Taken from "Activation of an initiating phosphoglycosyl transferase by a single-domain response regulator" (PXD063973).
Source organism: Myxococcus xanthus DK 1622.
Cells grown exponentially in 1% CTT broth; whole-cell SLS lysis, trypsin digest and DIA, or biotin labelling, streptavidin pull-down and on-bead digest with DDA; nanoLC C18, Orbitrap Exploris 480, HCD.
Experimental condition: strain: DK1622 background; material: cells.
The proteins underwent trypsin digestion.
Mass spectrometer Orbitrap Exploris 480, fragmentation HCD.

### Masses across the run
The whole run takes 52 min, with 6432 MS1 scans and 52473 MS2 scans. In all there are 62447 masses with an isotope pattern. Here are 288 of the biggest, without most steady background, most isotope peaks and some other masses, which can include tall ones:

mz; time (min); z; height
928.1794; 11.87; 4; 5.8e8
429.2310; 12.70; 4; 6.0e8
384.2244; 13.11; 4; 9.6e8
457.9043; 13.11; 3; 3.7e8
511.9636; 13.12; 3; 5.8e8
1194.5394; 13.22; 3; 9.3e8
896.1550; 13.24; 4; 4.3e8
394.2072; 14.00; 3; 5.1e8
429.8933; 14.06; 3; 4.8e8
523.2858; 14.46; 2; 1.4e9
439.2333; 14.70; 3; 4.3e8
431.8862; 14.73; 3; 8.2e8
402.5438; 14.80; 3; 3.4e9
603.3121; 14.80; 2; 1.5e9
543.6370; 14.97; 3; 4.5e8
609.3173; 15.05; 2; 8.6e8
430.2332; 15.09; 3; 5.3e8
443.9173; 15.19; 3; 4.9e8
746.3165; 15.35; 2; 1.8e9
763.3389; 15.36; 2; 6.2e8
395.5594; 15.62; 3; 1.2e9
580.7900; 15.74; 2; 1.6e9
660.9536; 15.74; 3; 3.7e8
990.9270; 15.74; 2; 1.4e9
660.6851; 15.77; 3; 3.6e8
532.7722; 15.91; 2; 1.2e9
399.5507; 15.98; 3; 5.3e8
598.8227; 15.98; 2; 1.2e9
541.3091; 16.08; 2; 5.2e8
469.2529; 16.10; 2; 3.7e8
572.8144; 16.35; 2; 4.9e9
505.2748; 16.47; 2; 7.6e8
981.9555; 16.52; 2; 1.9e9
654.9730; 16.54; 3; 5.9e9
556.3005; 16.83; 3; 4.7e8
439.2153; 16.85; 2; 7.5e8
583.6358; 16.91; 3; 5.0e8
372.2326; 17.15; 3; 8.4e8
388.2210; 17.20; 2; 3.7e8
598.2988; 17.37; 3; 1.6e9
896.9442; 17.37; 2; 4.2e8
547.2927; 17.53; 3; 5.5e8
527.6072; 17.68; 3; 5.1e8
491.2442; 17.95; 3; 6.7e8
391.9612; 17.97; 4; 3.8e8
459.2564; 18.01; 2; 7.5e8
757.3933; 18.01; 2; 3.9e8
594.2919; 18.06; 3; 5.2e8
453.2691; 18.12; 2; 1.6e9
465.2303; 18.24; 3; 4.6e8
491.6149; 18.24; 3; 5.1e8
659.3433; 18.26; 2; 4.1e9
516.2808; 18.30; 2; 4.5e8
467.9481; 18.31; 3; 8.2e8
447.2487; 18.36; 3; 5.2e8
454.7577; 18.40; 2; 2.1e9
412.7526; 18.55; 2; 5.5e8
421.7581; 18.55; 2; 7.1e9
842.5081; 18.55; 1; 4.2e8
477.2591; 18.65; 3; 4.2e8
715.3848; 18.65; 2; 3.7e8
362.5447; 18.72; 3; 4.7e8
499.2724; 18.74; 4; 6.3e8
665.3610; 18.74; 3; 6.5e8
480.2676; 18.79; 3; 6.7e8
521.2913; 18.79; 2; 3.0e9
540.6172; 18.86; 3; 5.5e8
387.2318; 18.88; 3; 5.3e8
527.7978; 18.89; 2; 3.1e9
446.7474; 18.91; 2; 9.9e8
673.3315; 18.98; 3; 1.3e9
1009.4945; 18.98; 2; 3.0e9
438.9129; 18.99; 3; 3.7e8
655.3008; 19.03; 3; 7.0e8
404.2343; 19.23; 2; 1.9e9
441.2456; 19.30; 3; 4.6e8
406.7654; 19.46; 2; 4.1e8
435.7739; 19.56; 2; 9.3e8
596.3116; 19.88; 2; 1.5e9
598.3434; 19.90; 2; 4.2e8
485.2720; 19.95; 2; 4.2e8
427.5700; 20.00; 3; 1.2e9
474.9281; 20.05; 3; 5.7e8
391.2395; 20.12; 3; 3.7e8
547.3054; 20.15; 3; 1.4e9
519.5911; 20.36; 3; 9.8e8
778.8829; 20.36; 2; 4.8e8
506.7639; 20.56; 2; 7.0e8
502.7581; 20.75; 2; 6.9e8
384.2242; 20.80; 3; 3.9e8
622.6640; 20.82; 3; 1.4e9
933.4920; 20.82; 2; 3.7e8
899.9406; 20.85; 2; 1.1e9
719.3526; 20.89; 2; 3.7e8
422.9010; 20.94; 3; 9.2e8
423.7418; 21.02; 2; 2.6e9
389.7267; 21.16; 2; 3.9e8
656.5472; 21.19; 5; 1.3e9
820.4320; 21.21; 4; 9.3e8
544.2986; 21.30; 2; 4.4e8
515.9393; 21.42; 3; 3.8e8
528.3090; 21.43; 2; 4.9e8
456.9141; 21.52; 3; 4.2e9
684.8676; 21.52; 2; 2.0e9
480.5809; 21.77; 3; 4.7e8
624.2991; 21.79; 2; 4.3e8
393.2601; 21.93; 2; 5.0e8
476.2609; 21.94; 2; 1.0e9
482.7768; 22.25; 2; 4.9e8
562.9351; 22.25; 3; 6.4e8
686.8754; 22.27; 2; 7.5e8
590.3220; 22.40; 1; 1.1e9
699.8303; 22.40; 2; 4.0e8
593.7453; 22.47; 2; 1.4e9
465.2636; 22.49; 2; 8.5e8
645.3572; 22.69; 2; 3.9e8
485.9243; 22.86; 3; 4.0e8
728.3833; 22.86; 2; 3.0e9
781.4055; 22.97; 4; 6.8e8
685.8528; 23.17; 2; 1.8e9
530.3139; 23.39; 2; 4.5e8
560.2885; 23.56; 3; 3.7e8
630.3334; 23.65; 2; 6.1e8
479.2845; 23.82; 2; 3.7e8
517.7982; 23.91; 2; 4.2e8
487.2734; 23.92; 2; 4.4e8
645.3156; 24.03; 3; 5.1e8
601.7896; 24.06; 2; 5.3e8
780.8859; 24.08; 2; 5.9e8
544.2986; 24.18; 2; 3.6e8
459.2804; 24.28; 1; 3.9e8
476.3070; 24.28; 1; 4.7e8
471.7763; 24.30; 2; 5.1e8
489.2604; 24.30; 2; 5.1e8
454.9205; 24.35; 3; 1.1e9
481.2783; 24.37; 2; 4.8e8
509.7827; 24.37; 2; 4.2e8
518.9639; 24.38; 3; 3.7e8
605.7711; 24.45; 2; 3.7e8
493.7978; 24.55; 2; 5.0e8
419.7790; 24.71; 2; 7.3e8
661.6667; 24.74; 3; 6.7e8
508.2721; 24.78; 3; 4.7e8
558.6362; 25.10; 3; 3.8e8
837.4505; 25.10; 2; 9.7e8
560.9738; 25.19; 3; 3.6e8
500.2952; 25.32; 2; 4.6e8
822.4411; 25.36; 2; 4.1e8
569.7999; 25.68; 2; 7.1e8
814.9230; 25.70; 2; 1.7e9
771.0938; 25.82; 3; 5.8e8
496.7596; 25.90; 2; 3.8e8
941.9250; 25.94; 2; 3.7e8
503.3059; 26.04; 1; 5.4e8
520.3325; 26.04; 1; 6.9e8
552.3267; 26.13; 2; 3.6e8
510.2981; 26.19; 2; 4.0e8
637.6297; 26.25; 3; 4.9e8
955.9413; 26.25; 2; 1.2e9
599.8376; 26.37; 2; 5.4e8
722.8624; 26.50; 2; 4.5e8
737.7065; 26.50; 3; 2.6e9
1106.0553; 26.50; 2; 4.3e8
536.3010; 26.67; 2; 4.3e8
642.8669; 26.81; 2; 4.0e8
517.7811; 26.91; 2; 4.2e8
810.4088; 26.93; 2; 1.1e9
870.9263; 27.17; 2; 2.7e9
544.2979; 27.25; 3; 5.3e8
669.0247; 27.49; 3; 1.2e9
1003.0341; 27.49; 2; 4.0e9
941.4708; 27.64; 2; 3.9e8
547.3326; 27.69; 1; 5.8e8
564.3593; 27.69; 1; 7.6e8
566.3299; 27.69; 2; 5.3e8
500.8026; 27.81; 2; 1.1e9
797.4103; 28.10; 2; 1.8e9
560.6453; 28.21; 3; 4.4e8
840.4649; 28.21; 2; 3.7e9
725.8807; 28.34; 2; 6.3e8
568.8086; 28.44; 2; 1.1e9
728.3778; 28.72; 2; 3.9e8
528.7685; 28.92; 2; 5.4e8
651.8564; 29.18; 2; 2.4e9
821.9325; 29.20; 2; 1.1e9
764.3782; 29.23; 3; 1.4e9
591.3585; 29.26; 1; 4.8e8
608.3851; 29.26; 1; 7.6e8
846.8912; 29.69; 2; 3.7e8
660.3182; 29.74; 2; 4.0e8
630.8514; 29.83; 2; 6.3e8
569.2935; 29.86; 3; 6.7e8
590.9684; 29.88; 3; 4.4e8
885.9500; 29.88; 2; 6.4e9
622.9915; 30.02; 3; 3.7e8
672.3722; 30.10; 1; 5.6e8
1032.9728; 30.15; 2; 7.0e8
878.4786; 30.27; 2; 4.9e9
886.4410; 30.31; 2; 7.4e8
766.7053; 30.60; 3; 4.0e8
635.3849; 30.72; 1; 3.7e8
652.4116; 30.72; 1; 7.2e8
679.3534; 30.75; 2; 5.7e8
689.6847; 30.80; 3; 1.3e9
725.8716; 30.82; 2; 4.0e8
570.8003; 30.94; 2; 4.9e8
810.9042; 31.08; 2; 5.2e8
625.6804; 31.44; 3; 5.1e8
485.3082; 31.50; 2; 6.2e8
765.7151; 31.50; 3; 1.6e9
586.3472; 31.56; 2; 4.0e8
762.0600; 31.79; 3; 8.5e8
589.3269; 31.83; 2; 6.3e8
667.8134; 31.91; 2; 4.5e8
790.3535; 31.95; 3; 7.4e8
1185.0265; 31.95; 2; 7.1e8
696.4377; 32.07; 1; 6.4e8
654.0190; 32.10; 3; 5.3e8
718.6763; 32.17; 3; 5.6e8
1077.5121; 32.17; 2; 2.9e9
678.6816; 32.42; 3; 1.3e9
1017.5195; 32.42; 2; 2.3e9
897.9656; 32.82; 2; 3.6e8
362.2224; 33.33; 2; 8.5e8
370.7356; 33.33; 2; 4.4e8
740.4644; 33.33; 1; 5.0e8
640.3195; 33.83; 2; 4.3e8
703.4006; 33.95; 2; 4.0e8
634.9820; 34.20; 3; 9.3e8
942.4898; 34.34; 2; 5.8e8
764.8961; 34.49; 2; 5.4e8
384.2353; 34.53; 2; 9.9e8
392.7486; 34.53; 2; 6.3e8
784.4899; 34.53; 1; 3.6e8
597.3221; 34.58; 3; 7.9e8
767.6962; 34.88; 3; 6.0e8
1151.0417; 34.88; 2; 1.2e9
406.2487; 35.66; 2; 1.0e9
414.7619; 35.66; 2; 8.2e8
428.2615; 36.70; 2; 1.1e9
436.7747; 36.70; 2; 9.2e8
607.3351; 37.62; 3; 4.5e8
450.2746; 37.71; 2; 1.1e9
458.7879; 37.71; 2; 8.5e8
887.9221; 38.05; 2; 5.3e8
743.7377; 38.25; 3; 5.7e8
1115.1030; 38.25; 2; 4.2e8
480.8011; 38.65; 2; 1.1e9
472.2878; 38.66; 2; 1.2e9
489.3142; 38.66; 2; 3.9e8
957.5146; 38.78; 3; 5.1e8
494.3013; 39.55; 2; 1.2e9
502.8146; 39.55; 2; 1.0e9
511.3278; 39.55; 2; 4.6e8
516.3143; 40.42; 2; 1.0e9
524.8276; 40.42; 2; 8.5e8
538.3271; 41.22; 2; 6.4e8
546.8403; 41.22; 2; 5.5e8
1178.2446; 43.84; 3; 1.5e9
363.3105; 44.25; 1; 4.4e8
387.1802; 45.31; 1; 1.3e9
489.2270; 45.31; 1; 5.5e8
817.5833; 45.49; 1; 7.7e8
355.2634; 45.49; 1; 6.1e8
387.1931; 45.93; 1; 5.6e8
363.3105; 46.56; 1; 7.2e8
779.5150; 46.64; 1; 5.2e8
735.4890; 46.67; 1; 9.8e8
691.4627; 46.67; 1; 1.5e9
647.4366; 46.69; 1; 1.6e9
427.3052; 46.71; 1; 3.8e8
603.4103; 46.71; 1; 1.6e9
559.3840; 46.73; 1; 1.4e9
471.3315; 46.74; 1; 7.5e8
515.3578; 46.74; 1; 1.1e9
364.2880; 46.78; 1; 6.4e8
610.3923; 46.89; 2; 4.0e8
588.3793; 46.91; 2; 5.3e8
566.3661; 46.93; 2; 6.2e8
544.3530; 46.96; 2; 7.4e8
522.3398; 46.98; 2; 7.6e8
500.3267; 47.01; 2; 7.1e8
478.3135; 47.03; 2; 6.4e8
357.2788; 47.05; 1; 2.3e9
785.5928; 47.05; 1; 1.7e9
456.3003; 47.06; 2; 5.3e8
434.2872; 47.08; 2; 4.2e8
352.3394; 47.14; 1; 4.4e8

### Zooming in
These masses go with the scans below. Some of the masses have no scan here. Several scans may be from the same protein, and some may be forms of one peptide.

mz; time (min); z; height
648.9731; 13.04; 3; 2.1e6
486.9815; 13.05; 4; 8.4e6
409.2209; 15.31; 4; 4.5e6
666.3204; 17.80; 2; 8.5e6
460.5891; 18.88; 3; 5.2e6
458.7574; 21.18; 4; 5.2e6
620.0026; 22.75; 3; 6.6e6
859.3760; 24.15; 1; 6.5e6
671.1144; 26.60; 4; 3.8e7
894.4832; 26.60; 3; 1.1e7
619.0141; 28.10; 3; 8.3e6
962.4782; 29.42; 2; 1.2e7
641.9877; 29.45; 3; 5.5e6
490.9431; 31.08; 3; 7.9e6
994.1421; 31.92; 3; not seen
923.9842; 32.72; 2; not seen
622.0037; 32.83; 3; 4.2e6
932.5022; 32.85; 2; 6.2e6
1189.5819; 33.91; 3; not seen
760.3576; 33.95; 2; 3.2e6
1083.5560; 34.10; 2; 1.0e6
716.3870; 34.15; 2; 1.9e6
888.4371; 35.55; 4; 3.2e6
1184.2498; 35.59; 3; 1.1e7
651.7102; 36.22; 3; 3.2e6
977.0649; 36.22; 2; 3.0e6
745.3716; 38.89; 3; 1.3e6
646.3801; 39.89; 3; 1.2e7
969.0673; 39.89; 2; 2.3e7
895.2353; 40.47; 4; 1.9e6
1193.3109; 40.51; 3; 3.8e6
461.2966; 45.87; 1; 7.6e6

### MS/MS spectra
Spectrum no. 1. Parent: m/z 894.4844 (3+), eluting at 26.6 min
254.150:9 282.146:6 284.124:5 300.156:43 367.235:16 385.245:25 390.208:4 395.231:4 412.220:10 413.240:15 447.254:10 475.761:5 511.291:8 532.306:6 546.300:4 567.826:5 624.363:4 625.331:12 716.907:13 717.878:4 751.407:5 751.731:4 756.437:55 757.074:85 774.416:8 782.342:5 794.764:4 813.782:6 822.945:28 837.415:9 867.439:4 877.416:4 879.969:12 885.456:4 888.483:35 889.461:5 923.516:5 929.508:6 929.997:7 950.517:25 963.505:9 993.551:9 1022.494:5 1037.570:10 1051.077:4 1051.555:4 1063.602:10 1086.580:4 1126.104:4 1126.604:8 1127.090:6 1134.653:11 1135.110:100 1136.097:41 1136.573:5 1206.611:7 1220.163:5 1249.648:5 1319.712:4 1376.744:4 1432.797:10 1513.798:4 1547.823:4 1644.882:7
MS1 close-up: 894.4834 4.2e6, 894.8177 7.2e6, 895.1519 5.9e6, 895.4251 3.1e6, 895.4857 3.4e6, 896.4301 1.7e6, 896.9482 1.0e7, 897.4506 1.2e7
Peptide call: ELGIPADKVNPN[Deamidated]GGAIALGHPLGVSGAR (secure, 98%)
From: acetyl-CoA C-acyltransferase (MXAN_5135, Q1D234)
What each peak is: 282.146 b3-H2O; 284.124 int PAD; 300.156 b3; 367.235 int PLGV; 385.245 a4; 390.208 y4; 395.231 b4-H2O; 412.220 int PADK; 413.240 b4; 447.254 y9²⁺; 475.761 y10²⁺; 511.291 int PADKV; 532.306 y11²⁺; 546.300 y6; 567.826 y12²⁺; 624.363 y13²⁺; 625.331 b12²⁺; 716.907 y16²⁺; 717.878 b15²⁺; 756.437 y8; 774.416 b16²⁺; 813.782 y26³⁺; 822.945 y18²⁺; 879.969 y19²⁺; 888.483 parent-H2O³⁺; 923.516 b9; 929.508 y20²⁺; 950.517 y10; 963.505 b20²⁺; 993.551 y21²⁺; 1037.570 b10; 1051.077 y22²⁺; 1063.602 y11; 1086.580 y23²⁺; 1126.104 y24-H2O²⁺; 1126.604 y24-NH3²⁺; 1134.653 y12; 1135.110 y24²⁺; 1220.163 y26²⁺; 1249.648 b12; 1432.797 y16; 1547.823 b16; 1644.882 y18

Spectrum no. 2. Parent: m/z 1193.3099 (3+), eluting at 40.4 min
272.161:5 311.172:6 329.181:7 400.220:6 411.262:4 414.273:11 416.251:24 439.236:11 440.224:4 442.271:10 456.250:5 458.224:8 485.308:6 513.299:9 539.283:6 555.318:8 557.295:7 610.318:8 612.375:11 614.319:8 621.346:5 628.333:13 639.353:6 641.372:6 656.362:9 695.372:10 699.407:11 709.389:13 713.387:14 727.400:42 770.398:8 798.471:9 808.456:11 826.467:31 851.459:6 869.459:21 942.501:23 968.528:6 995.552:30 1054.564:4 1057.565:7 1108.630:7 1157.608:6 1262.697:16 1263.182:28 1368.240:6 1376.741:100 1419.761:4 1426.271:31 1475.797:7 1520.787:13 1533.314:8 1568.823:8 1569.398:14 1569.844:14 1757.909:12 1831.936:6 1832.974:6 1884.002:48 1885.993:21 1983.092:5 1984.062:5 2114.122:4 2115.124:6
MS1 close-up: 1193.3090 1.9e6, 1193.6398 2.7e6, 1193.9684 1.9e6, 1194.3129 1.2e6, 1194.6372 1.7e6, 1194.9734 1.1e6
Peptide call: GITGLADVVPMPISIMVPGGAQHEVIPANTPVPATK (probable, 90%)
From: DnaK family protein (MXAN_5159, Q1D211)
What each peak is: 272.161 b3; 311.172 b4-H2O; 329.181 b4; 411.262 int PISI; 414.273 a5; 416.251 y4; 439.236 int PMPI; 442.271 b5; 485.308 a6; 513.299 b6; 610.318 b7-H2O; 612.375 y6; 628.333 b7; 639.353 int PMPISI; 641.372 int PISIMV; 699.407 a8; 709.389 b8-H2O; 727.400 b8; 798.471 a9; 808.456 b9-H2O; 826.467 b9; 942.501 y19²⁺; 995.552 y10; 1054.564 b11; 1057.565 y21²⁺; 1108.630 y11; 1157.608 y23²⁺; 1262.697 y25²⁺; 1368.240 y27-NH3²⁺; 1376.741 y27²⁺; 1426.271 y28²⁺; 1475.797 y29²⁺; 1533.314 y30²⁺; 1568.823 y31²⁺; 1884.002 y19; 1983.092 y20; 2114.122 y21; 2115.124 y21 13C

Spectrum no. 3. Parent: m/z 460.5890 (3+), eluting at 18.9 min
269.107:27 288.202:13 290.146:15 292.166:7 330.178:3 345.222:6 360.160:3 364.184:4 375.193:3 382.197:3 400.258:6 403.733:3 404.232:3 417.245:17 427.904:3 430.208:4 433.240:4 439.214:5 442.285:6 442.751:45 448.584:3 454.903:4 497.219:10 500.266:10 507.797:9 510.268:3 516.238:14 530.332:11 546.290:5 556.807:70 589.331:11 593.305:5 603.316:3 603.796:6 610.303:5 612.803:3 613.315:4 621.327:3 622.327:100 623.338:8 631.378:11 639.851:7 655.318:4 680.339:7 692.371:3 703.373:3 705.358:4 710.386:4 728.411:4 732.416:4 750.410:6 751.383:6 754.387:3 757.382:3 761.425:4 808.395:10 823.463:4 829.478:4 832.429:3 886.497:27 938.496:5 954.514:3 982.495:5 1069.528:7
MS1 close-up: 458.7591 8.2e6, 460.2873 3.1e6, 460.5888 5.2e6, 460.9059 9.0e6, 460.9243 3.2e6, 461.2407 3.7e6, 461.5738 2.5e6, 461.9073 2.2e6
Peptide call: TTYKGPTTLELR (secure, 99%)
From: DnaK family protein (MXAN_5159, Q1D211)
What each peak is: 288.202 y2; 375.193 b7²⁺; 417.245 y3; 507.797 y9²⁺; 530.332 y4; 589.331 y10²⁺; 603.316 b11²⁺; 631.378 y5; 639.851 y11²⁺; 732.416 y6; 829.478 y7; 832.429 b8-H2O; 886.497 y8

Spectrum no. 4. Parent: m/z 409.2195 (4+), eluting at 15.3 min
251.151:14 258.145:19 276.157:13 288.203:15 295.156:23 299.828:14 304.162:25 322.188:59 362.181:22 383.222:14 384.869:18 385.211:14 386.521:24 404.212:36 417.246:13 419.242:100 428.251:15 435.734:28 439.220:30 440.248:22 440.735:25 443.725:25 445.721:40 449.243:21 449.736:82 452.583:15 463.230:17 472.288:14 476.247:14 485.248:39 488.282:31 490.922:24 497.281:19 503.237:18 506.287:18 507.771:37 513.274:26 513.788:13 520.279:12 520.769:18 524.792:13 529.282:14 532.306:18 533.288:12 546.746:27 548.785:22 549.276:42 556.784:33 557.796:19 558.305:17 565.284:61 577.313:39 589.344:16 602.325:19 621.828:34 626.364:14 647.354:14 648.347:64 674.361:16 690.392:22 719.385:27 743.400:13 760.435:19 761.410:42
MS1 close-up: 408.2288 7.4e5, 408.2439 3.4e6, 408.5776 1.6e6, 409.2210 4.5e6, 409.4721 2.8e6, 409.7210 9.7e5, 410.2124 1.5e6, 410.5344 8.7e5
Peptide call: QIHTLANHAAGTPFR (probable, 90%)
From: DnaK family protein (MXAN_5159, Q1D211)
What each peak is: 322.188 y2; 362.181 b3-NH3; 419.242 y3; 449.243 b8-H2O²⁺; 449.736 b8-NH3²⁺; 463.230 b4-NH3; 485.248 b9-NH3²⁺; 520.769 b10-NH3²⁺; 529.282 b10²⁺; 548.785 b11-H2O²⁺; 549.276 b11-NH3²⁺; 557.796 b11²⁺; 577.313 y5; 647.354 b6-NH3; 648.347 y6; 719.385 y7

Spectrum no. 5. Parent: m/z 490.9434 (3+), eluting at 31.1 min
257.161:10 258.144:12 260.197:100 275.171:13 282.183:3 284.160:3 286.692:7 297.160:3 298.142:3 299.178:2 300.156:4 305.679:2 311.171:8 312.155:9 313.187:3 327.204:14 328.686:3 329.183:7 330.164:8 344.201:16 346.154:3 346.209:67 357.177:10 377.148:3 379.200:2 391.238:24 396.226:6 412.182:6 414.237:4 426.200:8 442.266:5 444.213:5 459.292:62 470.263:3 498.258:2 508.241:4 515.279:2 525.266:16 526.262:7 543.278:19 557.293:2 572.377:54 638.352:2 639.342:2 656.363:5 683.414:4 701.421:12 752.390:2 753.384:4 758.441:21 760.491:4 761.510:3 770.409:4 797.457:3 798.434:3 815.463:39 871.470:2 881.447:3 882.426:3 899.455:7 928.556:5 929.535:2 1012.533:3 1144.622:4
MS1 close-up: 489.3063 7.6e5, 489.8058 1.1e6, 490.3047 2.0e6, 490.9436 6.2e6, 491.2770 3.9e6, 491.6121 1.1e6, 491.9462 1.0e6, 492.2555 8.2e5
Peptide call: DATVLRVPC[Carbamidomethyl]IAQK (outside chance, 30%); or anything else (favoured, 70%)
From: DnaK family protein (MXAN_5159, Q1D211), if the peptide is right
What each peak is: 257.161 y2-H2O; 258.144 y2-NH3; 275.171 y2; 313.187 int IAQ; 328.686 b6²⁺; 329.183 y3-NH3; 346.209 y3; 442.266 y4-NH3; 459.292 y4; 498.258 b9-NH3²⁺; 638.352 b6-H2O; 639.342 b6-NH3; 656.363 b6; 1012.533 b9

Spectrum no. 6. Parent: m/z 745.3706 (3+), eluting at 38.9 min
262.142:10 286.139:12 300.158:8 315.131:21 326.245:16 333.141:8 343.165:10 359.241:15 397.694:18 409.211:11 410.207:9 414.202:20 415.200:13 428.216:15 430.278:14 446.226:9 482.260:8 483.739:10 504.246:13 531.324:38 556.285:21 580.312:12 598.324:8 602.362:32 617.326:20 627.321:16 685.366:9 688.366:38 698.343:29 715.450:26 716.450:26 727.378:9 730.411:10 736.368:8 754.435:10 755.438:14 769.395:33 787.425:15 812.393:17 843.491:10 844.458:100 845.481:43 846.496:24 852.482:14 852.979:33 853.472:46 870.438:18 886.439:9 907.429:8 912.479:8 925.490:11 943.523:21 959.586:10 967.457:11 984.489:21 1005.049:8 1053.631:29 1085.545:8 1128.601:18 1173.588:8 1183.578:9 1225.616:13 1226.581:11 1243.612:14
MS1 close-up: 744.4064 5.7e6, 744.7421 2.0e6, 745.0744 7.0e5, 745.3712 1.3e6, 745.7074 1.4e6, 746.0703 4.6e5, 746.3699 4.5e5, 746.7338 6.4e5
Peptide call: STGSILGIDFGTTNTAAAFFDK (secure, 99%)
From: DnaK family protein (MXAN_5159, Q1D211)
What each peak is: 262.142 y2; 315.131 b4-H2O; 333.141 b4; 409.211 y3; 428.216 b5-H2O; 446.226 b5; 483.739 y9-H2O²⁺; 556.285 y4; 598.324 b7-H2O; 627.321 y5; 698.343 y6; 769.395 y7; 844.458 b9; 870.438 y8; 886.439 y17-NH3²⁺; 967.457 y9-NH3; 984.489 y9; 1085.545 y10; 1225.616 y12-H2O; 1226.581 y12-NH3; 1243.612 y12

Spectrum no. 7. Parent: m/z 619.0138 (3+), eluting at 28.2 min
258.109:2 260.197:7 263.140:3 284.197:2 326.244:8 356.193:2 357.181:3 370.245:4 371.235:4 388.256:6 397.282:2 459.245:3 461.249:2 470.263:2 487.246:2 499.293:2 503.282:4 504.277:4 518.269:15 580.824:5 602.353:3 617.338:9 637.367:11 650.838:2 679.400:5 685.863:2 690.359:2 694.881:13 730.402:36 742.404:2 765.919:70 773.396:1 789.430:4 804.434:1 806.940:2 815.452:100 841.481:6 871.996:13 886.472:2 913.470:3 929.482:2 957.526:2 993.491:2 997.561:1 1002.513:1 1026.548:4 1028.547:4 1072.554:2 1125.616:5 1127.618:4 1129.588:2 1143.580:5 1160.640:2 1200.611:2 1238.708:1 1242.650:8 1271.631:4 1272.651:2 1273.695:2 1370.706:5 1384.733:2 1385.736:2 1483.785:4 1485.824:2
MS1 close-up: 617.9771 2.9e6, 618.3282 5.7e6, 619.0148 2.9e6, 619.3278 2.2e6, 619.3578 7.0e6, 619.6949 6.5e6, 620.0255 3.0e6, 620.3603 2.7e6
Peptide call: LKADQIDELVLVGGQTR (probable, 90%)
From: DnaK family protein (MXAN_5159, Q1D211)
What each peak is: 461.249 y4; 518.269 y5; 617.338 y6; 913.470 b8; 1026.548 b9; 1125.616 b10; 1238.708 b11

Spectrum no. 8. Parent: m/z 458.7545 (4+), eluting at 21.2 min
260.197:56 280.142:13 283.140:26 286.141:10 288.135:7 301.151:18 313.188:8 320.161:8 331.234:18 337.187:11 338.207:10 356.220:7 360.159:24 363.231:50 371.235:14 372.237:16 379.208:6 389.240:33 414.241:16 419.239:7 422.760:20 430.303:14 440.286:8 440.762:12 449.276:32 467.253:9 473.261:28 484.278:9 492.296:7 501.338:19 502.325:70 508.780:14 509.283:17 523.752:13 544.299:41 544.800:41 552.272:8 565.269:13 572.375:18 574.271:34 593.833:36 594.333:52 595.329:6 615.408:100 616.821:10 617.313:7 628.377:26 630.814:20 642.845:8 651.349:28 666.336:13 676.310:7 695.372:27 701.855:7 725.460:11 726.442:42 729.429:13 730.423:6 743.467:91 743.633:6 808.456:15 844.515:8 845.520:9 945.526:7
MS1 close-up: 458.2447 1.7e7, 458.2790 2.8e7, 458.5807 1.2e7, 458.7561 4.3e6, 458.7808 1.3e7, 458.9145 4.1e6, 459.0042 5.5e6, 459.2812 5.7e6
Peptide call: GEFKDTRPDTLAAVAIK (secure, 99%)
From: acetyl-CoA C-acyltransferase (MXAN_5135, Q1D234)
What each peak is: 260.197 y2; 331.234 y3; 430.303 y4; 501.338 y5; 523.752 b9²⁺; 565.269 b10-H2O²⁺; 572.375 y6; 574.271 b10²⁺; 628.377 y12²⁺; 630.814 b11²⁺; 666.336 b12²⁺; 701.855 b13²⁺
Probable second peptide in the scan: ATQIIELK/2 at m/z 458.28, with 301.151 b3; 389.240 y3; 502.325 y4; 615.408 y5; 743.467 y6; 844.515 y7

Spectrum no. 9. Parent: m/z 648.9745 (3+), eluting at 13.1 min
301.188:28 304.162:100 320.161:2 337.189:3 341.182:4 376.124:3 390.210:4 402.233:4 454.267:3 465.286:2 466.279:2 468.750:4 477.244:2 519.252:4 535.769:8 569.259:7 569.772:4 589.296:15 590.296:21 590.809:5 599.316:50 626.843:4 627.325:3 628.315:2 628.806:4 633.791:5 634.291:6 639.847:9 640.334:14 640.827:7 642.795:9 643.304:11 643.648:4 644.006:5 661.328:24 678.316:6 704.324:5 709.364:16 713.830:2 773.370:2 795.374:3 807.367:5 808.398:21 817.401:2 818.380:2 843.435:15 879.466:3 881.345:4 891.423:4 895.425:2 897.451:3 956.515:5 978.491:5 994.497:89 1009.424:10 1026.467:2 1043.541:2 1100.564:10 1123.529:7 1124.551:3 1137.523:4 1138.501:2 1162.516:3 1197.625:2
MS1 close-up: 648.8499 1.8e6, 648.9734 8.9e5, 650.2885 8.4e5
Peptide call: YGVSREDSDKFAAESQR (secure, 99%)
From: acetyl-CoA C-acyltransferase (MXAN_5135, Q1D234)
What each peak is: 320.161 b3; 390.210 y3; 468.750 y8²⁺; 519.252 y4; 569.259 b10²⁺; 569.772 y10²⁺; 590.296 y5; 633.791 b11-H2O²⁺; 634.291 b11-NH3²⁺; 642.795 b11²⁺; 643.304 parent-NH3³⁺; 661.328 y6; 678.316 b12²⁺; 713.830 b13²⁺; 807.367 b7; 808.398 y7; 891.423 y16²⁺; 1009.424 b9; 1137.523 b10

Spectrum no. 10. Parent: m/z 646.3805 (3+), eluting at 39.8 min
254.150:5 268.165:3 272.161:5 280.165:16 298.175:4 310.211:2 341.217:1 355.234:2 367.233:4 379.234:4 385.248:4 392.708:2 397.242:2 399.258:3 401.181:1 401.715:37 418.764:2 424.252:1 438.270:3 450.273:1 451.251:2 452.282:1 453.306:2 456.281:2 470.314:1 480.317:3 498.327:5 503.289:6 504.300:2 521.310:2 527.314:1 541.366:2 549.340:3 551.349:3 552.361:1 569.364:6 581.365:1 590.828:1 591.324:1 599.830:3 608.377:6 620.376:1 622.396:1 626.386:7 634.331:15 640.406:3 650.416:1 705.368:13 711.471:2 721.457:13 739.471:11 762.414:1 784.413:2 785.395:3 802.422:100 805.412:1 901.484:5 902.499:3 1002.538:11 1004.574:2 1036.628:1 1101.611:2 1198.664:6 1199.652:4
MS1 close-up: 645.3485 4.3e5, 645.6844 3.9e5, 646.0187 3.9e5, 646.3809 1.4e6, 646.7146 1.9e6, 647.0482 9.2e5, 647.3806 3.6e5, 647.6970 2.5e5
Peptide call: VATLLAGLPVTVPAMTINR (secure, 99%)
From: acetyl-CoA C-acyltransferase (MXAN_5135, Q1D234)
What each peak is: 254.150 b3-H2O; 268.165 int GLP; 272.161 b3; 280.165 int PVT-H2O; 298.175 int PVT; 310.211 int LPV; 355.234 int LLAG; 367.233 b4-H2O; 385.248 b4; 392.708 y7-H2O²⁺; 397.242 int PVTV; 399.258 int ATLL; 401.715 y7²⁺; 451.251 y8²⁺; 480.317 b5-H2O; 498.327 b5; 503.289 y4; 541.366 a6; 551.349 b6-H2O; 569.364 b6; 590.828 y11-H2O²⁺; 591.324 y11-NH3²⁺; 599.830 y11²⁺; 608.377 b7-H2O; 626.386 b7; 634.331 y5; 705.368 y6; 711.471 a8; 721.457 b8-H2O; 739.471 b8; 784.413 y7-H2O; 785.395 y7-NH3; 802.422 y7; 901.484 y8; 1002.538 y9; 1036.628 b11; 1101.611 y10; 1198.664 y11

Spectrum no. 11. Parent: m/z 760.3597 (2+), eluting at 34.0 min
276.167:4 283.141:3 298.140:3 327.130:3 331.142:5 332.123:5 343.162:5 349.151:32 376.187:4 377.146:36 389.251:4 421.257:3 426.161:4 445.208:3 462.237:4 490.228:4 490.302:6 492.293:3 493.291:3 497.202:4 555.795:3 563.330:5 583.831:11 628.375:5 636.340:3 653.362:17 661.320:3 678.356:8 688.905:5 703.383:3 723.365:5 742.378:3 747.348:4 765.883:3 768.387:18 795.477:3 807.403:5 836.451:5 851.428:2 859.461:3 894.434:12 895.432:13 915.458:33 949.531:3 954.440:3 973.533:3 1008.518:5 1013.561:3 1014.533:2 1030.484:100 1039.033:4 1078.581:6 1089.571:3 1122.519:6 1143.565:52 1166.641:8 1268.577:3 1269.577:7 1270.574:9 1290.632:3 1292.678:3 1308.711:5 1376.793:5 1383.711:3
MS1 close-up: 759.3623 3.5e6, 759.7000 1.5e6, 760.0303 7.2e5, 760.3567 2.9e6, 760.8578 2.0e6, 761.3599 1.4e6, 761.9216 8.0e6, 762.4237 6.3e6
Peptide call: DGGFIDFDYTLTR (secure, 99%)
From: DnaK family protein (MXAN_5159, Q1D211)
What each peak is: 276.167 y2; 349.151 a4; 376.187 y6-NH3²⁺; 377.146 b4; 389.251 y3; 462.237 a5; 490.228 b5; 490.302 y4; 636.340 y5-NH3; 653.362 y5; 768.387 y6; 915.458 y7; 1030.484 y8; 1143.565 y9; 1290.632 y10

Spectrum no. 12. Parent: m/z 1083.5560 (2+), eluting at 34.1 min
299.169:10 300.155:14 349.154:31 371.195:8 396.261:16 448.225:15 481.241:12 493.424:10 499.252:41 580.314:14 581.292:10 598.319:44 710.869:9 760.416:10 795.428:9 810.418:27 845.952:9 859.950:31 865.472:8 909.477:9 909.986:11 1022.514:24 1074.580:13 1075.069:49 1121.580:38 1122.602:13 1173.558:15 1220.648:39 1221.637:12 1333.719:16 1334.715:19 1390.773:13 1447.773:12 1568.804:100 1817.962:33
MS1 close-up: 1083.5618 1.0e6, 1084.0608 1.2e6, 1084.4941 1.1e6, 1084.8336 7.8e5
Peptide call: EAVAQVPGLKPEDIGDVVLGC[Carbamidomethyl] (secure, 99%)
From: acetyl-CoA C-acyltransferase (MXAN_5135, Q1D234)
What each peak is: 299.169 int VAQ; 300.155 b3; 349.154 y3; 371.195 b4; 396.261 int PGLK; 448.225 y4; 481.241 b5-H2O; 499.252 b5; 580.314 b6-H2O; 581.292 b6-NH3; 598.319 b6; 810.418 b16²⁺; 859.950 b17²⁺; 865.472 b9; 909.477 b18²⁺; 909.986 b18²⁺ 13C; 1173.558 y11; 1334.715 b13; 1447.773 b14; 1568.804 y15; 1817.962 b18

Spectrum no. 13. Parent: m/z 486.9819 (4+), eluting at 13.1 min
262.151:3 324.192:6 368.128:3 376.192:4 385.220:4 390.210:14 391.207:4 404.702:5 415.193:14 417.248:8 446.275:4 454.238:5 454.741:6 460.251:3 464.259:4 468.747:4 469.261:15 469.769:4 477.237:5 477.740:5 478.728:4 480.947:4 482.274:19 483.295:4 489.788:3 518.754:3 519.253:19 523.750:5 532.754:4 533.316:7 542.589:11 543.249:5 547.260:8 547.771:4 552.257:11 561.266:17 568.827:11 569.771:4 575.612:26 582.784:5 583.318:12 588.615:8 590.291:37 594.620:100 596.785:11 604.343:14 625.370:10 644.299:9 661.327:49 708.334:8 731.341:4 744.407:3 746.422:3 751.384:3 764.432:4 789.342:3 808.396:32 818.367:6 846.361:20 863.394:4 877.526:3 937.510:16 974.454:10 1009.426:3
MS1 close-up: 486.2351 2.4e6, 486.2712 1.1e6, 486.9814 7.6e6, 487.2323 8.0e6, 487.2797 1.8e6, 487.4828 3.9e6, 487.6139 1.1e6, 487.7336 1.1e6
The same neutral mass as scan 9, at another charge and at about the same time. Shared peaks include scan 9's b9, y3, y4, y5, y6, y7 and y8²⁺.
Peptide call: YGVSREDSDKFAAESQR (secure, 99%)
From: acetyl-CoA C-acyltransferase (MXAN_5135, Q1D234)
What each peak is: 390.210 y3; 404.702 y7²⁺; 468.747 y8²⁺; 519.253 y4; 542.589 y14³⁺; 561.266 y10-NH3²⁺; 575.612 y15³⁺; 590.291 y5; 594.620 y16³⁺; 644.299 y6-NH3; 661.327 y6; 808.396 y7; 1009.426 b9

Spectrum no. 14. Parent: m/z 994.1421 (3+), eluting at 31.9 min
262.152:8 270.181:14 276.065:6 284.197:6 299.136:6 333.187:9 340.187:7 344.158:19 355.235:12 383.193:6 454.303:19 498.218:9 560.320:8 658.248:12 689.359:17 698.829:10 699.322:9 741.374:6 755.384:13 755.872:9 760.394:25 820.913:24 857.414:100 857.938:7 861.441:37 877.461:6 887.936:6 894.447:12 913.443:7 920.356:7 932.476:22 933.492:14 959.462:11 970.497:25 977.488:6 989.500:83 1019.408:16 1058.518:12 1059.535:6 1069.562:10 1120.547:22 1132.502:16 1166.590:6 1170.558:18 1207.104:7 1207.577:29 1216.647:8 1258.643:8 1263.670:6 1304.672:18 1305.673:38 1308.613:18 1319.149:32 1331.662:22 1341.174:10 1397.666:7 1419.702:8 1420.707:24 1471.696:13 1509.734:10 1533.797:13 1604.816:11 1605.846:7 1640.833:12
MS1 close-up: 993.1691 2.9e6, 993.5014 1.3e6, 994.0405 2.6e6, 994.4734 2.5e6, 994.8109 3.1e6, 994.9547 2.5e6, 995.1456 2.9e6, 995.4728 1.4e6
Peptide call: ASANPEAMERLPEIYTSMGATAENIASR (secure, 99%)
From: acetyl-CoA C-acyltransferase (MXAN_5135, Q1D234)
What each peak is: 262.152 y2; 333.187 y3; 340.187 int LPE; 344.158 b4; 560.320 y5; 689.359 y6; 698.829 b13²⁺; 755.384 b14²⁺; 760.394 y7; 857.414 y16²⁺; 861.441 y8; 932.476 y9; 989.500 y10; 1120.547 y11; 1170.558 b11; 1207.577 y12; 1308.613 y13; 1319.149 y24²⁺; 1471.696 y14; 1509.734 b14

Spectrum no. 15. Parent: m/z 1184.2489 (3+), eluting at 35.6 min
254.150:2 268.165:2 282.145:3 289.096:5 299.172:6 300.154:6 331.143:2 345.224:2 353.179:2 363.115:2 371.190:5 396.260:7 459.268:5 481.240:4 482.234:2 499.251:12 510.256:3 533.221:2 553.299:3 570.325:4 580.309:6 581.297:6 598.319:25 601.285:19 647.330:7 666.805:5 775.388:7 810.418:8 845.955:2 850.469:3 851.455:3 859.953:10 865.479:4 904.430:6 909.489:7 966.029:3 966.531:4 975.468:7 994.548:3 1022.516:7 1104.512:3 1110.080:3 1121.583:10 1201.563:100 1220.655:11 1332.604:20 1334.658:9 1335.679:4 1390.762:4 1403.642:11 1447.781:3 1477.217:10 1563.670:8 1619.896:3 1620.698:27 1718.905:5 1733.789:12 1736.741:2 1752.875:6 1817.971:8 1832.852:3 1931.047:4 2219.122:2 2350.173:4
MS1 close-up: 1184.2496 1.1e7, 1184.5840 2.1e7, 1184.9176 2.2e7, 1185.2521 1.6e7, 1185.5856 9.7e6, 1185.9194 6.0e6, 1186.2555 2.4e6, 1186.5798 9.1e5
Against scan 12, the neutral mass is about 1384.63 Da heavier. Recurring here: that scan's b5, b6, b9, b14, b16²⁺, b17²⁺, b18 and b18²⁺. Shifted by that mass: that scan's y3 to 1733.789 (y16 here), y4 to 1832.852 (y17 here).
Peptide call: EAVAQVPGLKPEDIGDVVLGC[Carbamidomethyl]AMPEAEQGMNVAR (secure, 99%)
From: acetyl-CoA C-acyltransferase (MXAN_5135, Q1D234)
What each peak is: 254.150 int VPG; 268.165 int PGL; 282.145 b3-H2O; 289.096 int GC[Carbamidomethyl]A; 299.172 int VAQ; 300.154 b3; 331.143 int LGC[Carbamidomethyl]; 345.224 y3; 353.179 b4-H2O; 363.115 int C[Carbamidomethyl]AM; 371.190 b4; 396.260 int PGLK; 459.268 y4; 481.240 b5-H2O; 499.251 b5; 570.325 a6; 580.309 b6-H2O; 581.297 b6-NH3; 598.319 b6; 601.285 y11²⁺; 647.330 y6; 666.805 y12²⁺; 775.388 y7; 810.418 b16²⁺; 859.953 b17²⁺; 865.479 b9; 904.430 y8; 909.489 b18²⁺; 966.029 b19²⁺; 966.531 b19²⁺ 13C; 975.468 y9; 994.548 b20²⁺; 1104.512 y10; 1110.080 b22²⁺; 1201.563 y11; 1332.604 y12; 1403.642 y13; 1447.781 b14; 1477.217 y28²⁺; 1563.670 y14; 1620.698 y15; 1718.905 b17; 1733.789 y16; 1817.971 b18; 1832.852 y17; 1931.047 b19; 2219.122 b22; 2350.173 b23

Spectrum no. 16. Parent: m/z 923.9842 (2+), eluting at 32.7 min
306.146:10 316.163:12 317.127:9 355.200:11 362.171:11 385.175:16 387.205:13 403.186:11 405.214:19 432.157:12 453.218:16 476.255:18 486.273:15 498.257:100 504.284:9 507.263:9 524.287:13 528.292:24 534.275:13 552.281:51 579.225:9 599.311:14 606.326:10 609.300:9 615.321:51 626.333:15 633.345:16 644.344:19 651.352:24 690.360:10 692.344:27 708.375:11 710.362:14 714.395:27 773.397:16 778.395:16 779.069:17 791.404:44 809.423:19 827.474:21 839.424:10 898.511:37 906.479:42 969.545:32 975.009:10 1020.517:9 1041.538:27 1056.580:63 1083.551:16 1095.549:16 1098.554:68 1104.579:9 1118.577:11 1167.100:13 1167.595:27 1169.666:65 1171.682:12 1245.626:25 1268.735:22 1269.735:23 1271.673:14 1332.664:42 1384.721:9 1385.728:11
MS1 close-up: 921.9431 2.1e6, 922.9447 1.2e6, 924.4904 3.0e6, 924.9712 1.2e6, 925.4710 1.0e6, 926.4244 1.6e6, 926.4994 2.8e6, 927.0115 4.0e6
Peptide call: MGQDFVLSAALVSPQGAR (probable, 90%)
From: DnaK family protein (MXAN_5159, Q1D211)
What each peak is: 317.127 b3; 362.171 int DFV; 432.157 b4; 528.292 y5; 579.225 b5; 615.321 y6; 714.395 y7; 827.474 y8; 898.511 y9; 969.545 y10; 1056.580 y11; 1169.666 y12; 1268.735 y13; 1269.735 y13 13C

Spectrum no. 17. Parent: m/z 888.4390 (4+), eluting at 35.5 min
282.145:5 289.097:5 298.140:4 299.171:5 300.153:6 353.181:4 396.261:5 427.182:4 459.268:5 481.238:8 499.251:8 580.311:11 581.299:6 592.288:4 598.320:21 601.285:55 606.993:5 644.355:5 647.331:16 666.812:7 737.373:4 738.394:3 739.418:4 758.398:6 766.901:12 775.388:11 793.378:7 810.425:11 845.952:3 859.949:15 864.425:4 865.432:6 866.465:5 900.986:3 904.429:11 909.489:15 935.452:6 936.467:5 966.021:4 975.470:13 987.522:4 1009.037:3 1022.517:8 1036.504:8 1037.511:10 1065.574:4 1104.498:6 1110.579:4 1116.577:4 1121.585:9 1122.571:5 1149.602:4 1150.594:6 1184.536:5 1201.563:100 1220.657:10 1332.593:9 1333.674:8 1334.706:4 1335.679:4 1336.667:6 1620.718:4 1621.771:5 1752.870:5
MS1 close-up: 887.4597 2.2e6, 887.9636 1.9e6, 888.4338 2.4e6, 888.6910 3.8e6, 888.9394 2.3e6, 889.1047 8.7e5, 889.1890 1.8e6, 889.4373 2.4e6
The same neutral mass as scan 15, in a different charge state and at about the same time. Shared peaks include scan 15's y8, y9, y10, y11, y11²⁺, y12, y12²⁺ and y15.
Peptide call: EAVAQVPGLKPEDIGDVVLGC[Carbamidomethyl]AMPEAEQGMNVAR (probable, 90%)
From: acetyl-CoA C-acyltransferase (MXAN_5135, Q1D234)
What each peak is: 282.145 b3-H2O; 289.097 int GC[Carbamidomethyl]A; 298.140 int PEA; 299.171 int VAQ; 300.153 b3; 353.181 b4-H2O; 396.261 int PGLK; 427.182 int PEAE; 459.268 y4; 481.238 b5-H2O; 499.251 b5; 580.311 b6-H2O; 581.299 b6-NH3; 592.288 y11-H2O²⁺; 598.320 b6; 601.285 y11²⁺; 647.331 y6; 666.812 y12²⁺; 775.388 y7; 810.425 b16²⁺; 859.949 b17²⁺; 900.986 b18-NH3²⁺; 904.429 y8; 909.489 b18²⁺; 966.021 b19²⁺; 975.470 y9; 1104.498 y10; 1184.536 y11-NH3; 1201.563 y11; 1332.593 y12; 1334.706 b13; 1620.718 y15

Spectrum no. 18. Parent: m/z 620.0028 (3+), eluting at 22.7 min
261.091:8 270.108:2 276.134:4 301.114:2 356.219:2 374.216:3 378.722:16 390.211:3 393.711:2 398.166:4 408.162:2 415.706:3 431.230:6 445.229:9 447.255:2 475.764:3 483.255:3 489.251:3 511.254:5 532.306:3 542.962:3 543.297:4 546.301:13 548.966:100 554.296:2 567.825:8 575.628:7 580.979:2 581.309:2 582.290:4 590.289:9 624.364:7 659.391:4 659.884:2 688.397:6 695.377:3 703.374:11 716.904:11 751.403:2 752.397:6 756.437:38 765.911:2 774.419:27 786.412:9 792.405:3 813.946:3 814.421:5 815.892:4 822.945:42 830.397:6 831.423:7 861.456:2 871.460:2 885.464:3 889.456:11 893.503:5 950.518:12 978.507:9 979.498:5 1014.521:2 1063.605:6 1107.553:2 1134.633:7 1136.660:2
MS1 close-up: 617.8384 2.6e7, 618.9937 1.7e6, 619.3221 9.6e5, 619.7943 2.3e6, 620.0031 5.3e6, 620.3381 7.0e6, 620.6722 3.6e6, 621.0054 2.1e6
Relative to scan 1, this peptide measures about 823.44 Da lighter. Recurring here: that scan's y10²⁺, y11, y11²⁺, y12, y12²⁺, y13²⁺, y16²⁺ and y18²⁺.
Peptide call: VNPN[Deamidated]GGAIALGHPLGVSGAR (secure, 99%)
From: acetyl-CoA C-acyltransferase (MXAN_5135, Q1D234)
What each peak is: 270.108 int PN[Deamidated]G; 301.114 int N[Deamidated]GGA; 378.722 y8²⁺; 390.211 y4; 398.166 int PN[Deamidated]GGA; 447.255 y9²⁺; 475.764 y10²⁺; 511.254 int PN[Deamidated]GGAI; 532.306 y11²⁺; 546.301 y6; 548.966 y18³⁺; 567.825 y12²⁺; 624.364 y13²⁺; 659.391 y7; 659.884 y14²⁺; 688.397 y15²⁺; 716.904 y16²⁺; 756.437 y8; 765.911 y17-NH3²⁺; 774.419 y17²⁺; 813.946 y18-H2O²⁺; 822.945 y18²⁺; 871.460 y19-NH3²⁺; 893.503 y9; 950.518 y10; 1063.605 y11; 1134.633 y12

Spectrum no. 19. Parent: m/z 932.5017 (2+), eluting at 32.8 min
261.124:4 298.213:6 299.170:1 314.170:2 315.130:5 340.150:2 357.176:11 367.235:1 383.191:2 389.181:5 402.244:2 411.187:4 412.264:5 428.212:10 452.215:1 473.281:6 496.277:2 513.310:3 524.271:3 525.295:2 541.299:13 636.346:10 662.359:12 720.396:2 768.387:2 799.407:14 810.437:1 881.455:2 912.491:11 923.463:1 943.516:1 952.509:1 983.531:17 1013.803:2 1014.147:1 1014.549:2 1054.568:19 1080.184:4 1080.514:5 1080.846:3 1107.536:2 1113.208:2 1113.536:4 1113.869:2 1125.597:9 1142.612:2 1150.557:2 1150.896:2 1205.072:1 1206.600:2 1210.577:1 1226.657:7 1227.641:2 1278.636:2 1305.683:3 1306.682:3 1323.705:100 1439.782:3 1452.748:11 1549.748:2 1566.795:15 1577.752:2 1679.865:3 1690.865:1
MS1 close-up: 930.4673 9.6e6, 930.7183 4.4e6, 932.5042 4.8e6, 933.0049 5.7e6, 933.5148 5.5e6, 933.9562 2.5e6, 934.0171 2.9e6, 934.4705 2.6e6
Peptide call: AIINEPTAAALYYANLR (secure, 99%)
From: DnaK family protein (MXAN_5159, Q1D211)
What each peak is: 298.213 b3; 299.170 int ANL; 357.176 int INE; 402.244 y3; 473.281 y4; 524.271 b5-NH3; 541.299 b5; 636.346 y5; 662.359 y12²⁺; 799.407 y6; 810.437 b8; 912.491 y7; 952.509 b10; 983.531 y8; 1054.568 y9; 1125.597 y10; 1226.657 y11; 1305.683 y12-H2O; 1306.682 y12-NH3; 1323.705 y12; 1452.748 y13; 1549.748 y14-NH3; 1566.795 y14; 1679.865 y15

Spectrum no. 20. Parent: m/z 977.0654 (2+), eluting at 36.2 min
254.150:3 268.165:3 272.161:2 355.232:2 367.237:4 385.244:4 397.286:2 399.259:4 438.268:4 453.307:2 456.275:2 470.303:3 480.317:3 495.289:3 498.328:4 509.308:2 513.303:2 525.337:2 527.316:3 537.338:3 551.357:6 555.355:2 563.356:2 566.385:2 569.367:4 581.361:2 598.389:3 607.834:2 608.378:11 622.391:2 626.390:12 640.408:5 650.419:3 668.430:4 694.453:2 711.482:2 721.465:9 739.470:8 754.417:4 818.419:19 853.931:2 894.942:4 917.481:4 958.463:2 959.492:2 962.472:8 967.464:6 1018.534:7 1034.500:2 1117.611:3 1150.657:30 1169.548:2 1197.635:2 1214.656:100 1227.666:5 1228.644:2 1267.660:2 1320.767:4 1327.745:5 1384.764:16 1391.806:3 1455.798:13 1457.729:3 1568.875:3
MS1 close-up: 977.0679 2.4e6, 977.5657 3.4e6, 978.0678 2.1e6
Against scan 10, this peptide measures about 16.00 Da heavier. The peaks in common include scan 10's b3, b4, b5, b6, b7 and b8. Moved by the same mass: scan 10's y7 to 818.419, y8 to 917.481, y9 to 1018.534, y10 to 1117.611, y11 to 1214.656.
Peptide call: VATLLAGLPVTVPAM[Oxidation]TINR (secure, 99%)
From: acetyl-CoA C-acyltransferase (MXAN_5135, Q1D234)
What each peak is: 254.150 b3-H2O; 268.165 int GLP; 272.161 b3; 355.232 int LLAG; 367.237 b4-H2O; 385.244 b4; 399.259 int ATLL; 480.317 b5-H2O; 498.328 b5; 551.357 b6-H2O; 569.367 b6; 598.389 a7; 607.834 y11²⁺; 608.378 b7-H2O; 626.390 b7; 711.482 a8; 721.465 b8-H2O; 739.470 b8; 754.417 y7-CH4SO; 818.419 y7; 917.481 y8; 1018.534 y9; 1117.611 y10; 1150.657 y11-CH4SO; 1197.635 y11-NH3; 1214.656 y11; 1320.767 y13-CH4SO; 1327.745 y12; 1384.764 y13; 1391.806 y14-CH4SO; 1455.798 y14; 1568.875 y15

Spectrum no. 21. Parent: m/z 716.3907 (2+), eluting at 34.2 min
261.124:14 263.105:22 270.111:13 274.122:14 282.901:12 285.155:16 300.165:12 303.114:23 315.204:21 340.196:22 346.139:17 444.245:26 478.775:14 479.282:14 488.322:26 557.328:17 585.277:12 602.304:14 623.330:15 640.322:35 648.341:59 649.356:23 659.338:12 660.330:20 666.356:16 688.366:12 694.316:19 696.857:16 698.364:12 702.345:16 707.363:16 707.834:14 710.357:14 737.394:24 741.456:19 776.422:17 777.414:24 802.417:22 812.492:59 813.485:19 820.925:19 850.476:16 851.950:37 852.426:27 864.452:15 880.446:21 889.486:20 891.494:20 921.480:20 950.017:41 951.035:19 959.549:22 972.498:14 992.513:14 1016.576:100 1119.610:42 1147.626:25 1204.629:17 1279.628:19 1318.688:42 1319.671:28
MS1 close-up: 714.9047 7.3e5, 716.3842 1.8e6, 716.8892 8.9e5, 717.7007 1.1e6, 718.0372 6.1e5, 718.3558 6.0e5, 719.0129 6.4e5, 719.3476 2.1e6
Peptide call: IGGGMGFAALIEAPK (secure, 99%)
From: acetyl-CoA C-acyltransferase (MXAN_5135, Q1D234)
What each peak is: 285.155 b4; 303.114 int GGGM; 315.204 y3; 444.245 y4; 557.328 y5; 741.456 y7; 812.492 y8; 959.549 y9; 1016.576 y10; 1147.626 y11; 1204.629 y12; 1318.688 y14

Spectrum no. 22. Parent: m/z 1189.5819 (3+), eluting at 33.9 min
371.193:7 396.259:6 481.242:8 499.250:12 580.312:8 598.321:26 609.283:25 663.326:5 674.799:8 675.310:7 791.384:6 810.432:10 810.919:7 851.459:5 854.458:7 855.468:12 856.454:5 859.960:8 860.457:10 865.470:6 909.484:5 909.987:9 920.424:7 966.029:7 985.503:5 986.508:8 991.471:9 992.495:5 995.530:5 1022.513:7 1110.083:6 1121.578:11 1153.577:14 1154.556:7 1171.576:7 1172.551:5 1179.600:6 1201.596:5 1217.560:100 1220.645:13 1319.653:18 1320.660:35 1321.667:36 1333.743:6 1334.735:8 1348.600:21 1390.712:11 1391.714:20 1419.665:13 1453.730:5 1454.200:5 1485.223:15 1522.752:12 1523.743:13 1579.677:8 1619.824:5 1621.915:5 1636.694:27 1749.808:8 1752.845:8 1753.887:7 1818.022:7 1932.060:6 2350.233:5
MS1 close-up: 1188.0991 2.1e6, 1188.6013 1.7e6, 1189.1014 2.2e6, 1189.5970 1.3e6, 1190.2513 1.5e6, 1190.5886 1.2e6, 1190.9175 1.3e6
Relative to scan 17, the neutral mass is about 16.00 Da heavier. The peaks in common include that scan's b5, b6, b16²⁺, b17²⁺, b18²⁺ and b19²⁺. Moved by the same mass: that scan's y6 to 663.326, y7 to 791.384, y8 to 920.424, y9 to 991.471, y11 to 1217.560.
Peptide call: EAVAQVPGLKPEDIGDVVLGC[Carbamidomethyl]AMPEAEQGM[Oxidation]NVAR (probable, 90%)
From: acetyl-CoA C-acyltransferase (MXAN_5135, Q1D234)
What each peak is: 371.193 b4; 396.259 int PGLK; 481.242 b5-H2O; 499.250 b5; 580.312 b6-H2O; 598.321 b6; 609.283 y11²⁺; 663.326 y6; 674.799 y12²⁺; 791.384 y7; 810.432 b16²⁺; 859.960 b17²⁺; 860.457 b17²⁺ 13C; 865.470 b9; 909.484 b18²⁺; 909.987 b18²⁺ 13C; 920.424 y8; 966.029 b19²⁺; 991.471 y9; 1110.083 b22²⁺; 1217.560 y11; 1348.600 y12; 1485.223 y28²⁺; 1579.677 y14; 1619.824 b16; 1636.694 y15

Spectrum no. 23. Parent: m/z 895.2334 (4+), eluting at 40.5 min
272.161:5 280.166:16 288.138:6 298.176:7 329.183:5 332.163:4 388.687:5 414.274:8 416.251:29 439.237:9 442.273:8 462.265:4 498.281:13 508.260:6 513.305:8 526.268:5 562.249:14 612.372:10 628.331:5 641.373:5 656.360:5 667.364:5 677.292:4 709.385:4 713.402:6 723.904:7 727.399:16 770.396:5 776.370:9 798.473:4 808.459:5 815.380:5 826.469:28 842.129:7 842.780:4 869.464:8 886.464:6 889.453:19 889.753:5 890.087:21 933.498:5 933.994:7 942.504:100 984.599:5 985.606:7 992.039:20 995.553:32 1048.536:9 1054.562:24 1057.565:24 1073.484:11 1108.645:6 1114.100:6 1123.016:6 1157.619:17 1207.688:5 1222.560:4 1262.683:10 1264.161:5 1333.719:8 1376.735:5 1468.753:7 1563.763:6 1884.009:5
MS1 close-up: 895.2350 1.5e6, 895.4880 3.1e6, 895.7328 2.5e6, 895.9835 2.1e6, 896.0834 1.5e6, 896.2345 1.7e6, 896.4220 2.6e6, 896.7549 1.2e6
The same neutral mass as scan 2, at another charge and at about the same time. Shared peaks include scan 2's y10, y11, y19, y19²⁺, y21²⁺, y23²⁺, y25²⁺ and y27²⁺.
Peptide call: GITGLADVVPMPISIMVPGGAQHEVIPANTPVPATK (secure, 99%)
From: DnaK family protein (MXAN_5159, Q1D211)
What each peak is: 272.161 b3; 298.176 y6-NH3²⁺; 329.183 b4; 332.163 int SIM; 416.251 y4; 439.237 int PMPI; 498.281 y10²⁺; 513.305 b6; 526.268 int PMPIS; 612.372 y6; 628.331 b7; 641.373 int PISIMV; 709.385 b8-H2O; 727.399 b8; 798.473 a9; 808.459 b9-H2O; 826.469 b9; 842.129 y25³⁺; 933.498 y19-H2O²⁺; 933.994 y19-NH3²⁺; 942.504 y19²⁺; 992.039 y20²⁺; 995.553 y10; 1054.562 b11; 1057.565 y21²⁺; 1108.645 y11; 1114.100 y22²⁺; 1157.619 y23²⁺; 1262.683 y25²⁺; 1333.719 b14-H2O; 1376.735 y27²⁺; 1884.009 y19

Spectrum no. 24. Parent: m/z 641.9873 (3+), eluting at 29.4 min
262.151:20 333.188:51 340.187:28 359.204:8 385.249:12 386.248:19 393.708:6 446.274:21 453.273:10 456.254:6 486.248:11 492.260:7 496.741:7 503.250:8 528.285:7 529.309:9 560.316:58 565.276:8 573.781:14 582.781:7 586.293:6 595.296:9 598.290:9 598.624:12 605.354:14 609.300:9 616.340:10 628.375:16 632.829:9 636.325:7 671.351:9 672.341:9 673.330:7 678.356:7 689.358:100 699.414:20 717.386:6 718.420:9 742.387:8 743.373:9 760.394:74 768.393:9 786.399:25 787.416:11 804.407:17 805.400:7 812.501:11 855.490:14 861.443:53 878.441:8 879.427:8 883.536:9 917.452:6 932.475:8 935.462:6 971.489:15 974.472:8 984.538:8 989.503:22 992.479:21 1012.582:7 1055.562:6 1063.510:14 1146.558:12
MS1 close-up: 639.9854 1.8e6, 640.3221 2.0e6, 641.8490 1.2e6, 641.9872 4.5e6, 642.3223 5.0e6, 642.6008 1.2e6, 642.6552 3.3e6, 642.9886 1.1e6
Relative to scan 14, this peptide measures about 1056.46 Da lighter. Shared peaks include scan 14's y2, y3, y5, y6, y7, y8, y9 and y10. Moved by the same mass: scan 14's b14 to 453.273 (b4 here).
Peptide call: LPEIYTSMGATAENIASR (secure, 99%)
From: acetyl-CoA C-acyltransferase (MXAN_5135, Q1D234)
What each peak is: 262.151 y2; 333.188 y3; 340.187 b3; 446.274 y4; 453.273 b4; 486.248 y10-H2O²⁺; 503.250 int PEIY; 560.316 y5; 595.296 y12-H2O²⁺; 616.340 b5; 671.351 y6-H2O; 672.341 y6-NH3; 689.358 y6; 717.386 b6; 742.387 y7-H2O; 743.373 y7-NH3; 760.394 y7; 786.399 b7-H2O; 804.407 b7; 861.443 y8; 917.452 b8-H2O; 932.475 y9; 935.462 b8; 971.489 y10-H2O; 974.472 b9-H2O; 989.503 y10; 992.479 b9; 1063.510 b10; 1146.558 b11-H2O

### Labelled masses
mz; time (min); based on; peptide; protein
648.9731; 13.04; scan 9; YGVSREDSDKFAAESQR; acetyl-CoA C-acyltransferase (Q1D234)
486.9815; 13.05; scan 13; YGVSREDSDKFAAESQR; acetyl-CoA C-acyltransferase (Q1D234)
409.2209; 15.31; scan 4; QIHTLANHAAGTPFR; DnaK family protein (Q1D211)
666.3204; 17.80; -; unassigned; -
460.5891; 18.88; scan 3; TTYKGPTTLELR; DnaK family protein (Q1D211)
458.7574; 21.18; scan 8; GEFKDTRPDTLAAVAIK; acetyl-CoA C-acyltransferase (Q1D234)
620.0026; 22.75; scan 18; VNPN[Deamidated]GGAIALGHPLGVSGAR; acetyl-CoA C-acyltransferase (Q1D234)
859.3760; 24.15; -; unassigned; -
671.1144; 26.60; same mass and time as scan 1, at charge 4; ELGIPADKVNPN[Deamidated]GGAIALGHPLGVSGAR; acetyl-CoA C-acyltransferase (Q1D234)
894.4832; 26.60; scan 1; ELGIPADKVNPN[Deamidated]GGAIALGHPLGVSGAR; acetyl-CoA C-acyltransferase (Q1D234)
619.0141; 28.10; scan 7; LKADQIDELVLVGGQTR; DnaK family protein (Q1D211)
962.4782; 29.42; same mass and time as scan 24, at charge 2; LPEIYTSMGATAENIASR; acetyl-CoA C-acyltransferase (Q1D234)
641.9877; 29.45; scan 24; LPEIYTSMGATAENIASR; acetyl-CoA C-acyltransferase (Q1D234)
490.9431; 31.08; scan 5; DATVLRVPC[Carbamidomethyl]IAQK (only a guess); DnaK family protein (Q1D211), if the peptide is right
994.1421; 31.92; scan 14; ASANPEAMERLPEIYTSMGATAENIASR; acetyl-CoA C-acyltransferase (Q1D234)
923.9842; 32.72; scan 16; MGQDFVLSAALVSPQGAR; DnaK family protein (Q1D211)
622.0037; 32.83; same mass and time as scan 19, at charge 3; AIINEPTAAALYYANLR; DnaK family protein (Q1D211)
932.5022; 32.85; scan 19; AIINEPTAAALYYANLR; DnaK family protein (Q1D211)
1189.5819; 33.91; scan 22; EAVAQVPGLKPEDIGDVVLGC[Carbamidomethyl]AMPEAEQGM[Oxidation]NVAR; acetyl-CoA C-acyltransferase (Q1D234)
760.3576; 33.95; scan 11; DGGFIDFDYTLTR; DnaK family protein (Q1D211)
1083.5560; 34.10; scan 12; EAVAQVPGLKPEDIGDVVLGC[Carbamidomethyl]; acetyl-CoA C-acyltransferase (Q1D234)
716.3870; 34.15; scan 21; IGGGMGFAALIEAPK; acetyl-CoA C-acyltransferase (Q1D234)
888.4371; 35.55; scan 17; EAVAQVPGLKPEDIGDVVLGC[Carbamidomethyl]AMPEAEQGMNVAR; acetyl-CoA C-acyltransferase (Q1D234)
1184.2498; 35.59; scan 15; EAVAQVPGLKPEDIGDVVLGC[Carbamidomethyl]AMPEAEQGMNVAR; acetyl-CoA C-acyltransferase (Q1D234)
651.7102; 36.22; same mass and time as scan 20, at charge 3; VATLLAGLPVTVPAM[Oxidation]TINR; acetyl-CoA C-acyltransferase (Q1D234)
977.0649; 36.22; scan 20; VATLLAGLPVTVPAM[Oxidation]TINR; acetyl-CoA C-acyltransferase (Q1D234)
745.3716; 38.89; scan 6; STGSILGIDFGTTNTAAAFFDK; DnaK family protein (Q1D211)
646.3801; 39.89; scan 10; VATLLAGLPVTVPAMTINR; acetyl-CoA C-acyltransferase (Q1D234)
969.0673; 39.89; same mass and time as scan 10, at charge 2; VATLLAGLPVTVPAMTINR; acetyl-CoA C-acyltransferase (Q1D234)
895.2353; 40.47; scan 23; GITGLADVVPMPISIMVPGGAQHEVIPANTPVPATK; DnaK family protein (Q1D211)
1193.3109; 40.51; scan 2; GITGLADVVPMPISIMVPGGAQHEVIPANTPVPATK; DnaK family protein (Q1D211)
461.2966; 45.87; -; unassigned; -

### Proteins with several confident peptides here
- Scans 1, 8, 9, 10, 12, 13, 14, 15, 17, 18, 20, 21, 22 and 24: 10 peptides of acetyl-CoA C-acyltransferase (MXAN_5135, Q1D234). These scans cover residues 30-99, 141-185, 335-362 and 385-399 of its 399 residues.
- Scans 2, 3, 4, 6, 7, 11, 16, 19 and 23: 8 peptides of DnaK family protein (MXAN_5159, Q1D211). These scans cover residues 2-23, 125-139, 170-186, 288-300, 327-343, 383-418 and 460-489 of its 504 residues. Scan 5 may belong here too.